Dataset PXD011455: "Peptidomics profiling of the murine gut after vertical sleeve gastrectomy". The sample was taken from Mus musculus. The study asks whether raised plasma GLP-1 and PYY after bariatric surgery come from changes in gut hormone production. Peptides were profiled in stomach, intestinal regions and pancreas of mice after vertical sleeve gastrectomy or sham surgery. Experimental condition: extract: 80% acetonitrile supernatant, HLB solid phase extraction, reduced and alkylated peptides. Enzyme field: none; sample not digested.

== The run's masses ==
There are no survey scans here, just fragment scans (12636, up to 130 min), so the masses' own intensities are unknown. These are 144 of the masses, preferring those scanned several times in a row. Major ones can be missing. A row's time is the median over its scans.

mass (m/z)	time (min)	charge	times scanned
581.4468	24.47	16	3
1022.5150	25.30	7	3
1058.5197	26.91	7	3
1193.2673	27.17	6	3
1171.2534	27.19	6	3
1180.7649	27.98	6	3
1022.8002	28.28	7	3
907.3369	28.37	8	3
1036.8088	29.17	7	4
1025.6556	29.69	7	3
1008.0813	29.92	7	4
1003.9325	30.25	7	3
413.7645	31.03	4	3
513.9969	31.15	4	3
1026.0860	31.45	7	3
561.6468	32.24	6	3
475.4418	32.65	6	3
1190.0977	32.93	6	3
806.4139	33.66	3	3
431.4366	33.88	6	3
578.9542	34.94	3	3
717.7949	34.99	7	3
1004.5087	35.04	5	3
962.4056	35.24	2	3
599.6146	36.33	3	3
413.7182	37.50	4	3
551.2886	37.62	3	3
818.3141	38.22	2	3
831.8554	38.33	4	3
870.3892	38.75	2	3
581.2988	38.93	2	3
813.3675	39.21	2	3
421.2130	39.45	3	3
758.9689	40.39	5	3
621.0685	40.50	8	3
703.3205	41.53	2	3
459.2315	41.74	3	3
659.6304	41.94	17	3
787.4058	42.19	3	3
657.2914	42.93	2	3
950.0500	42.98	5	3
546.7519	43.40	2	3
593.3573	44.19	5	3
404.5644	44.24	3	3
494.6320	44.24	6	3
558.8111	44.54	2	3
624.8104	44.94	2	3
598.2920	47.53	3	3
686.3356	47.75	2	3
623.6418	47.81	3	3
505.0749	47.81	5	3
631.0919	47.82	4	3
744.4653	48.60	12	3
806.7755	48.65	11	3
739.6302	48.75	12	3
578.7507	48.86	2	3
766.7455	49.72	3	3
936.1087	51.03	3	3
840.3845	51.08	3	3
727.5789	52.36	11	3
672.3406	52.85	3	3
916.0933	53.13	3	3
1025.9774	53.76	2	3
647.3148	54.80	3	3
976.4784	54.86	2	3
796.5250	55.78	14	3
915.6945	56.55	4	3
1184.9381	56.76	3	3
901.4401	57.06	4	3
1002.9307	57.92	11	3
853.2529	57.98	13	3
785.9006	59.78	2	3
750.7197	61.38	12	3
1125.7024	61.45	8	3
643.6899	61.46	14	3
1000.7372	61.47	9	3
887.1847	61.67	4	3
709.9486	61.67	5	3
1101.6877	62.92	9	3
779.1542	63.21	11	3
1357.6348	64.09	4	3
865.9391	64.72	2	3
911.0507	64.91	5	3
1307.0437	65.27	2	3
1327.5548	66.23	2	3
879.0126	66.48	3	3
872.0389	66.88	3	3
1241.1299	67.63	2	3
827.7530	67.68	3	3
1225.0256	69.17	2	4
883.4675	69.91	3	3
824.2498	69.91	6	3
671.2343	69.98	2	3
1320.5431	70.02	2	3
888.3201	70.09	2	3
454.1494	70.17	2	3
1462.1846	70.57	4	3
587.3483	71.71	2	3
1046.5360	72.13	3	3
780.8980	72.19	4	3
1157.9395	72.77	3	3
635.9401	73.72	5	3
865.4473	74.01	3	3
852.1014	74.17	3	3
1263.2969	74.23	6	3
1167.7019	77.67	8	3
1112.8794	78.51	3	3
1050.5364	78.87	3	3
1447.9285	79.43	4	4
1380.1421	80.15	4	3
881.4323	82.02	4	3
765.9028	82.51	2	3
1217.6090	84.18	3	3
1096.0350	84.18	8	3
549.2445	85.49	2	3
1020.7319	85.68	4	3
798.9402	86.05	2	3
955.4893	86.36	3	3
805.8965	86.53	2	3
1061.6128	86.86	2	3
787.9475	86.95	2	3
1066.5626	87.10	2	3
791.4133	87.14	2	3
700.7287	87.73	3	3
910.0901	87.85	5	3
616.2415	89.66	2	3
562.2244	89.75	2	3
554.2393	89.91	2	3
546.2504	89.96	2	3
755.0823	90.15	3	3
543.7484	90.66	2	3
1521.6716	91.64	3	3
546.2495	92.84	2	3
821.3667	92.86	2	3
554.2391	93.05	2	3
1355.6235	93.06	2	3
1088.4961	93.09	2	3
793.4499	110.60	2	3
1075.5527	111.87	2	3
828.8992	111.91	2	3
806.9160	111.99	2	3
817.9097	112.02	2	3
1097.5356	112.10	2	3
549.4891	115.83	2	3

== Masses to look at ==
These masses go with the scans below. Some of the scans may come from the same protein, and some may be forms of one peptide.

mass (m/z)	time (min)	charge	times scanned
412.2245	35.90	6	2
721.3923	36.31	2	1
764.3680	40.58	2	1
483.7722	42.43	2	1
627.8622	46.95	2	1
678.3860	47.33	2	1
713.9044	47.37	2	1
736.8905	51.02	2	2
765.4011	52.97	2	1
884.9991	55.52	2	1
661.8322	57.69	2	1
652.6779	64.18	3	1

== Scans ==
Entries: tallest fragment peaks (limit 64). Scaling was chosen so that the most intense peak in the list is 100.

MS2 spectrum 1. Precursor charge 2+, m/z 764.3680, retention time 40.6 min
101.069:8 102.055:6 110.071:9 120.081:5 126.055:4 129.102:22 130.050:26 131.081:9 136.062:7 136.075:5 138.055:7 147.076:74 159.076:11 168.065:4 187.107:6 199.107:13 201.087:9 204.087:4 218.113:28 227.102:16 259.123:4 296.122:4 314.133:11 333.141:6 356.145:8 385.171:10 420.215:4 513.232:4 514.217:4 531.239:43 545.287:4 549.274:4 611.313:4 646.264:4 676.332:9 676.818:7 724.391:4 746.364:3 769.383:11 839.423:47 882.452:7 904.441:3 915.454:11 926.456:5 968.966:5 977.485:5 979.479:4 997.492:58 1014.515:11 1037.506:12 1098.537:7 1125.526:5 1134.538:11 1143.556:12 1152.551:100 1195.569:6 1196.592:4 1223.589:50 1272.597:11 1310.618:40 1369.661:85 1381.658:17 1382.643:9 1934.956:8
Peak labels:
101.069  imm(Q)
102.055  imm(E)
130.050  y1-17
131.081  a2
147.076  y1
159.076  b2
199.107  internal TP
201.087  y2-17
218.113  y2
227.102  internal PE
296.122  internal DPT-18
314.133  internal DPT
333.141  y3
356.145  internal PEE
385.171  b4
513.232  y5-18
514.217  b5
531.239  y5
611.313  internal PEEVR
646.264  y6
676.332  y12-18^2+
676.818  y12-17^2+
769.383  b7
882.452  b8
915.454  y8
979.479  b9-18
997.492  b9
1014.515  y9
1143.556  y10
1272.597  y11
1310.618  b12
1369.661  y12
1381.658  b13
Candidate sequences:
1) GTPEEVRLDPTDAQ (prob. 99%)

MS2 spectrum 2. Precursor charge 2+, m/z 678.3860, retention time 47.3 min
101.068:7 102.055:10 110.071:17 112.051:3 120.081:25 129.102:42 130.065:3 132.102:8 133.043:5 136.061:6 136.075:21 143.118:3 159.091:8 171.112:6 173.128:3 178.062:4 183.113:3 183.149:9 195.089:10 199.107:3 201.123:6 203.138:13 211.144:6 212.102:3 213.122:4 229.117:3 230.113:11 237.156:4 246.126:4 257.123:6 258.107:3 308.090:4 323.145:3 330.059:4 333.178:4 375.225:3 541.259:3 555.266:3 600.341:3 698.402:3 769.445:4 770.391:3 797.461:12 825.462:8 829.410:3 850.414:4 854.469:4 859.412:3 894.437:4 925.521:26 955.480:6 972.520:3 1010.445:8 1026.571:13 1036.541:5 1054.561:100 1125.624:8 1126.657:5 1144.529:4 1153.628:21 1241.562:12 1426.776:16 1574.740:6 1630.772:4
Peak labels:
102.055  imm(E)
132.102  y1
203.138  y2
212.102  b2-18
230.113  b2
258.107  internal GAE
797.461  b7
925.521  b9
1026.571  a10
1054.561  b10
1126.657  y11
1153.628  b11
Candidate sequences:
1) TQNVRVVGAEVAL (prob. 99%)

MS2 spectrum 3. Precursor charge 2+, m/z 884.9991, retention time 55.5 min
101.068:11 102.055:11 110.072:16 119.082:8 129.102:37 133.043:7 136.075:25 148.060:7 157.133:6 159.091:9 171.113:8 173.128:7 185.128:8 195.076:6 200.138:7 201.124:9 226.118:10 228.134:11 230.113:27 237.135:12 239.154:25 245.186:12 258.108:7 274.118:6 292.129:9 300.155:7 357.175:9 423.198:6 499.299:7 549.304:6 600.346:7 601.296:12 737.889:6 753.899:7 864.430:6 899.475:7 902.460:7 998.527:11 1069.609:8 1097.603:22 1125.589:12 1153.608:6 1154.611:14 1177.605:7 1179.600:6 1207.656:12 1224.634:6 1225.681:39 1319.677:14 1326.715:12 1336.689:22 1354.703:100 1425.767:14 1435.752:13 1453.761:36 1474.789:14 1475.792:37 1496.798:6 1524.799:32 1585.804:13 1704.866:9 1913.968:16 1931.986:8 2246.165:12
Peak labels:
102.055  imm(E)
157.133  internal AL-28
171.113  internal VA
185.128  internal AL
228.134  internal VGA
230.113  b2
245.186  y2
258.108  internal GAE
300.155  internal AEV
357.175  internal VGAE
549.304  b10^2+
753.899  b15-18^2+
899.475  b8
998.527  b9
1069.609  a10
1097.603  b10
1154.611  b11
1207.656  b12-18
1225.681  b12
1326.715  a13
1336.689  b13-18
1354.703  b13
1425.767  a14
1435.752  b14-18
1453.761  b14
1524.799  b15
Candidate sequences:
1) TQATQNVRVVGAEVALL (prob. 99%)

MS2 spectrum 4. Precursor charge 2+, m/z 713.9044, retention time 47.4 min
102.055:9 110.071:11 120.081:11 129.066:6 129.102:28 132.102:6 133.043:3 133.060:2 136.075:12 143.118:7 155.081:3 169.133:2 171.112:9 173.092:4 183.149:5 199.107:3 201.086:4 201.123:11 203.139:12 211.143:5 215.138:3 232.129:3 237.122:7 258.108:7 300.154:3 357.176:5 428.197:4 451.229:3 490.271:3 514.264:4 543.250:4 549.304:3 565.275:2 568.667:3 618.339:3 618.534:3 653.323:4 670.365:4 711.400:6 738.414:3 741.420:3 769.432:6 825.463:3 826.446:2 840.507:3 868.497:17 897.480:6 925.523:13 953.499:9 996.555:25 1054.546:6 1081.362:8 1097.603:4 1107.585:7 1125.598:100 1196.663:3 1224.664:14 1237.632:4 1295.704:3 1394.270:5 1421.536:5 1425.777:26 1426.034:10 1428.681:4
Relative to scan 2, the neutral mass is about 71.04 Da heavier. Recurring here: that scan's y1 and y2. Moved by the same mass: scan 2's b7 to 868.497 (b8 here), b9 to 996.555 (b10 here), b10 to 1125.598 (b11 here), b11 to 1224.664 (b12 here).
Peak labels:
102.055  imm(E)
129.066  internal GA
132.102  y1
143.118  internal VA-28
155.081  b2-18
171.112  internal VA
173.092  b2
201.086  internal AE
203.139  y2
258.108  internal GAE
300.154  internal AEV
357.176  internal VGAE
490.271  b10-17^2+
514.264  b5
670.365  b6
769.432  b7
840.507  a8
868.497  b8
925.523  b9
996.555  b10
1097.603  a11
1107.585  b11-18
1125.598  b11
1224.664  b12
1295.704  b13
Candidate sequences:
1) ATQNVRVVGAEVAL (prob. 99%)

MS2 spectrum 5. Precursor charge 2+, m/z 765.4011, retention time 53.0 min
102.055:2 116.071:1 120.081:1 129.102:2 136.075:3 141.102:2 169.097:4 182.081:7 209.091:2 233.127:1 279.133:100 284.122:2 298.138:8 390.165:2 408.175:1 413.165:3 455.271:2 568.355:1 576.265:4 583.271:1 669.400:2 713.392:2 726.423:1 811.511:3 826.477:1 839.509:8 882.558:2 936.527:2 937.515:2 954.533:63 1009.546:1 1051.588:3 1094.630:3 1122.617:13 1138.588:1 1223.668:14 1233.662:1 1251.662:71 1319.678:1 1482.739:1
Peak labels:
102.055  imm(E)
136.075  imm(Y)
141.102  internal PA-28
169.097  internal PA
182.081  y1
279.133  y2
284.122  internal DPA
298.138  internal PAE
390.165  y3-18
408.175  y3
413.165  internal DPAE
455.271  b5
568.355  b6
576.265  y5
669.400  b7
726.423  b8
811.511  a9
839.509  b9
936.527  b10-18
937.515  b10-17
954.533  b10
1051.588  b11
1094.630  a12
1122.617  b12
1223.668  a13
1233.662  b13-18
1251.662  b13
Candidate sequences:
1) GAIGRITGLDPAEPY (prob. 99%)

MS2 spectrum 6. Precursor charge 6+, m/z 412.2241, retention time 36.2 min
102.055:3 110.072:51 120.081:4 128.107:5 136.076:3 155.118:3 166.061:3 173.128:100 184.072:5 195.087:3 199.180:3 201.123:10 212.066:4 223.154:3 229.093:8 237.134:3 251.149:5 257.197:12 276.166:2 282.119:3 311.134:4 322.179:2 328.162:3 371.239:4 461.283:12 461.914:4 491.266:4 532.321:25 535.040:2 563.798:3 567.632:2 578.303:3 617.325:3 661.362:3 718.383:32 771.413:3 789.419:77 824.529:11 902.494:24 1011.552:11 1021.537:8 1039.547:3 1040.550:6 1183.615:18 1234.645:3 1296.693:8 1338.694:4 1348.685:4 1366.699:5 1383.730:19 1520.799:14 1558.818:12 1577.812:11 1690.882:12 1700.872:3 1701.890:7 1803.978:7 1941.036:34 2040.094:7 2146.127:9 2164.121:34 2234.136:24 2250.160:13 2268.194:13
Peak labels:
102.055  y1-18
110.072  imm(H)
173.128  a2
195.087  internal GH
201.123  b2
223.154  internal HL-28
229.093  internal NN
237.134  internal VH
251.149  internal HL
276.166  y2
282.119  internal GHS
322.179  y6-18^2+
328.162  internal NNV
461.283  y4
461.914  y14^3+
532.321  y5
563.798  y11^2+
578.303  b11-17^2+
661.362  y6
718.383  y7
771.413  y8-18
789.419  y8
902.494  y9
1011.552  y20-18^2+
1183.615  y12
1296.693  y13
1366.699  y14-17
1383.730  y14
1520.799  y15
1577.812  y16
1690.882  y17
1803.978  y18
1941.036  y19
2040.094  y20
2250.160  y22-18
2268.194  y22
Candidate sequences:
1) SLNNVHLIGHSLGSHIAGEAGKRT (prob. 99%)

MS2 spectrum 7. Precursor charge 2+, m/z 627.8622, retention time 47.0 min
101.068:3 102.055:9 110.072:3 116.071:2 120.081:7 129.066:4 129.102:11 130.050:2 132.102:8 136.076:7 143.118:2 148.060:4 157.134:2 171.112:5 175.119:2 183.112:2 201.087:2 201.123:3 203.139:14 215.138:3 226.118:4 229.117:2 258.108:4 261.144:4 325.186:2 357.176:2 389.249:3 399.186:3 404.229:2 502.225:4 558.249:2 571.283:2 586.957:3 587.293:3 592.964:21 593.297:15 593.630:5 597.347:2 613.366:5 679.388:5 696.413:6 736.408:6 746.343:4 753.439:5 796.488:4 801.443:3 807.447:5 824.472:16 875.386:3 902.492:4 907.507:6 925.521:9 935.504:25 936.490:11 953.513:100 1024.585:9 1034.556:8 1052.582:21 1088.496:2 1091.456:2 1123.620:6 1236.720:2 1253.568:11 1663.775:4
Compared with scan 2, the neutral mass is about 101.05 Da lighter. Shared peaks include scan 2's y1 and y2. Moved by the same mass: scan 2's b7 to 696.413 (b6 here), b9 to 824.472 (b8 here), b10 to 953.513 (b9 here), b11 to 1052.582 (b10 here).
Peak labels:
102.055  imm(E)
129.066  internal GA
132.102  y1
143.118  internal VA-28
171.112  internal VA
201.087  internal AE
201.123  internal EV-28
203.139  y2
229.117  internal EV
258.108  internal GAE
357.176  internal VGAE
404.229  b8-17^2+
597.347  b5
679.388  b6-17
696.413  b6
736.408  b7-17
753.439  b7
807.447  b8-17
824.472  b8
925.521  a9
935.504  b9-18
936.490  b9-17
953.513  b9
1024.585  a10
1052.582  b10
1123.620  b11
Candidate sequences:
1) QNVRVVGAEVAL (prob. 99%)

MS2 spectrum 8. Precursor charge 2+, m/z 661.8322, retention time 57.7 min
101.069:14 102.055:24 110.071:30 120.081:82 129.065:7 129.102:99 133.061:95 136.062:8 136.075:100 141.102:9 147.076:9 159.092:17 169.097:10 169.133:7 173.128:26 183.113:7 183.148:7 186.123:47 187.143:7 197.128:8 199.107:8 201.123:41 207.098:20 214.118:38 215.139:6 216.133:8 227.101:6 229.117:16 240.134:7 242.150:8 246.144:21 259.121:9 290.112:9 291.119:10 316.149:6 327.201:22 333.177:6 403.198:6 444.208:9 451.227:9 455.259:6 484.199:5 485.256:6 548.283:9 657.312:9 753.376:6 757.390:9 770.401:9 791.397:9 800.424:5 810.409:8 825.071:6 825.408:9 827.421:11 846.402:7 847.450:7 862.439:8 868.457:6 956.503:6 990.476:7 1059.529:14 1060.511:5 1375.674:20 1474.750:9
Peak labels:
101.069  imm(Q)
133.061  y1
136.075  imm(Y)
186.123  a2
214.118  b2
229.117  y2-17
246.144  y2
316.149  y3-17
327.201  b3
333.177  y3
444.208  internal LQSD
455.259  b4
657.312  b6
753.376  b7-17
770.401  b7
827.421  b8
990.476  b9
Candidate sequences:
1) NVLQSDLGYSLN (prob. 99%)

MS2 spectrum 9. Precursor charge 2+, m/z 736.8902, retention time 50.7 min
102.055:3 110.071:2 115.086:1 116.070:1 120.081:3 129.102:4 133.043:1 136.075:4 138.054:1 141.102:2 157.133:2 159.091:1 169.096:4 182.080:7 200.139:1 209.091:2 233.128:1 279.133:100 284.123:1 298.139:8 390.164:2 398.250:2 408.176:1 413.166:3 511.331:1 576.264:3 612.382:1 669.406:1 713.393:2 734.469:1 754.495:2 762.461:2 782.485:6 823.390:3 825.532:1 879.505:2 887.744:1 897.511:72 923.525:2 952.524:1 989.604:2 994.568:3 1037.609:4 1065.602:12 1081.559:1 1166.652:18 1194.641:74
Compared with scan 5, this peptide measures about 57.02 Da lighter. Shared peaks include scan 5's y1, y2, y3 and y5. Moved by the same mass: that scan's b5 to 398.250 (b4 here), b6 to 511.331 (b5 here), b7 to 612.382 (b6 here), b8 to 669.406 (b7 here), b9 to 782.485 (b8 here).
Peak labels:
102.055  imm(E)
136.075  imm(Y)
141.102  internal PA-28
157.133  a2
169.096  internal PA
182.080  y1
279.133  y2
284.123  internal DPA
298.139  internal PAE
390.164  y3-18
398.250  b4
408.176  y3
413.166  internal DPAE
511.331  b5
576.264  y5
612.382  b6
669.406  b7
754.495  a8
782.485  b8
879.505  b9-18
897.511  b9
994.568  b10
1037.609  a11
1065.602  b11
1166.652  a12
1194.641  b12
Candidate sequences:
1) AIGRITGLDPAEPY (prob. 99%)

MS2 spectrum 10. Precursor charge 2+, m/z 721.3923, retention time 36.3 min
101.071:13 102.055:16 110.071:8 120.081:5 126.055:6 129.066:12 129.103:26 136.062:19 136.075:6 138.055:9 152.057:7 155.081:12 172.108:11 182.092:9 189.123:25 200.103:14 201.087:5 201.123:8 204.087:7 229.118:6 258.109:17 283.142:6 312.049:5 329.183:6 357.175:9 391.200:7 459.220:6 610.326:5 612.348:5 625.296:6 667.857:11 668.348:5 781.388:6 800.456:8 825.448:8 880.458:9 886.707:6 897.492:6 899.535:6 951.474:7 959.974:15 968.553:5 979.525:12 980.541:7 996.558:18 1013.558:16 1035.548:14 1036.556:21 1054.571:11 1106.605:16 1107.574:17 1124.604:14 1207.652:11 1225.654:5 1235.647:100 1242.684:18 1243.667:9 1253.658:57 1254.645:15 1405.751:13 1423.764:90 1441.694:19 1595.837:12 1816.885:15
Peak labels:
101.071  a1
102.055  imm(E)
129.066  internal GA
172.108  a2
182.092  b2-18
189.123  y2
200.103  b2
201.087  internal AE
201.123  internal EV-28
229.118  internal EV
258.109  internal GAE
283.142  b3-18
357.175  internal VGAE
391.200  b7-17^2+
625.296  b6-17
667.857  b13-18^2+
668.348  b13-17^2+
781.388  b7-17
800.456  y8
880.458  b8-17
897.492  b8
899.535  y9
979.525  b9-17
996.558  b9
1013.558  y10
1036.556  b10-17
1106.605  b11-18
1107.574  b11-17
1124.604  b11
1225.654  y12-17
1235.647  b12-18
1242.684  y12
1253.658  b12
Candidate sequences:
1) QATQNVRVVGAEVA (prob. 99%)

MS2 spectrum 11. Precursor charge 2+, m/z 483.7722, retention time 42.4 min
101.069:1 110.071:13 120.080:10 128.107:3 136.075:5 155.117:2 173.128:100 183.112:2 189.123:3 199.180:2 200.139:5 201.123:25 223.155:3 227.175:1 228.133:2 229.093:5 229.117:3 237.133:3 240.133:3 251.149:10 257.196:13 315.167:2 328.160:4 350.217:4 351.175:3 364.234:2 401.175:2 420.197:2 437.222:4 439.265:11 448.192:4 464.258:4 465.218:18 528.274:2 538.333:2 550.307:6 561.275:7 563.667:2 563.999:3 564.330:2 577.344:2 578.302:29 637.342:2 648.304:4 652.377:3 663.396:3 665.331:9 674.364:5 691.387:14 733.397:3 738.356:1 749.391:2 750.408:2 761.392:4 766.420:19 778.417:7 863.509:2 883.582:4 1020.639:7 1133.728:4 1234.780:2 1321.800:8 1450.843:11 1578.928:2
Relative to scan 6, this peptide measures about 1501.77 Da lighter. Recurring here: scan 6's b2. Shifted by that mass: scan 6's y19 to 439.265 (y4 here), y20 to 538.333 (y5 here), y22 to 766.420 (y7 here).
Peak labels:
110.071  imm(H)
173.128  a2
183.112  b2-18
189.123  y2
199.180  internal LI-28
201.123  b2
223.155  internal HL-28
227.175  internal LI
229.093  internal NN
237.133  internal VH
251.149  internal HL
315.167  b3
328.160  internal NNV
350.217  internal VHL
351.175  internal NVH
364.234  internal HLI
439.265  y4
464.258  internal NVHL
465.218  internal NNVH
528.274  b5
538.333  y5
637.342  a6
648.304  b6-17
652.377  y6
665.331  b6
749.391  y7-17
761.392  b7-17
766.420  y7
778.417  b7
Candidate sequences:
1) SLNNVHLIG (prob. 98%)
Apparently also in the isolation window: NIQKESTLHLVLRLRGG [z=4] - b2 228.133, y8 883.582, y9 1020.639, y10 1133.728, y12 1321.800, y13 1450.843, y14 1578.928

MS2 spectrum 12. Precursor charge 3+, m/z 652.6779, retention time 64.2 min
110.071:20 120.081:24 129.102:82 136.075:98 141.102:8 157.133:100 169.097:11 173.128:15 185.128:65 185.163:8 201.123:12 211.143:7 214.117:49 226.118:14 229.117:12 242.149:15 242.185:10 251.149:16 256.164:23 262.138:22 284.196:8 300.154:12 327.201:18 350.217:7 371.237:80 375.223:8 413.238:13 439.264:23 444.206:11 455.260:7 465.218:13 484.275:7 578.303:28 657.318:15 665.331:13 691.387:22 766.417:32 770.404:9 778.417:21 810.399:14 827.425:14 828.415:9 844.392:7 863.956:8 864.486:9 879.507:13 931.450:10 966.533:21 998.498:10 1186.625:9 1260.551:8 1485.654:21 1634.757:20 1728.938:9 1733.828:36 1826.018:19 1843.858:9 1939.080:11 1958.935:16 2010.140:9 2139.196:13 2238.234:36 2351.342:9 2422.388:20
Relative to scan 8, the neutral mass is about 633.36 Da heavier. Recurring here: that scan's b2, b3, b4, b6, b7 and b8. Moved by the same mass: scan 8's y1 to 766.417 (y7 here), y2 to 879.507 (y8 here), y3 to 966.533 (y9 here).
Peak labels:
110.071  imm(H)
136.075  imm(Y)
214.117  b2
284.196  y3-18
327.201  b3
350.217  internal VHL
439.264  y4
444.206  internal LQSD
455.260  b4
465.218  internal NNVH
657.318  b6
766.417  y7
770.404  b7
810.399  b8-17
827.425  b8
879.507  y8
966.533  y9
1186.625  y11
Candidate sequences:
1) NVLQSDLGYSLNNVHLIG (prob. 99%)

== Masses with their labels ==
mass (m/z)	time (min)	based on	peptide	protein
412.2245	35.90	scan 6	SLNNVHLIGHSLGSHIAGEAGKRT	Pnlip
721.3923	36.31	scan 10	QATQNVRVVGAEVA	Pnlip
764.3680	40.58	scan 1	GTPEEVRLDPTDAQ	Pnlip
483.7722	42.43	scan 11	SLNNVHLIG	Pnlip
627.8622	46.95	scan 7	QNVRVVGAEVAL	Pnlip
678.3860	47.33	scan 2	TQNVRVVGAEVAL	Pnlip
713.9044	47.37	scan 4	ATQNVRVVGAEVAL	Pnlip
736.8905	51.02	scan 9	AIGRITGLDPAEPY	Pnlip
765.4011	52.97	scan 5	GAIGRITGLDPAEPY	Pnlip
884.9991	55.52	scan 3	TQATQNVRVVGAEVALL	Pnlip
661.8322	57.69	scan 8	NVLQSDLGYSLN	Pnlip
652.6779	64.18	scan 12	NVLQSDLGYSLNNVHLIG	Pnlip

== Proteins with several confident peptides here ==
- Scans 1, 2, 3, 4, 5, 6, 7, 8, 9, 10, 11 and 12: 12 peptides of Pancreatic triacylglycerol lipase (Pnlip, Q6P8U6). These scans cover residues 132-148, 150-182, 184-198 and 201-214 of its 465 residues.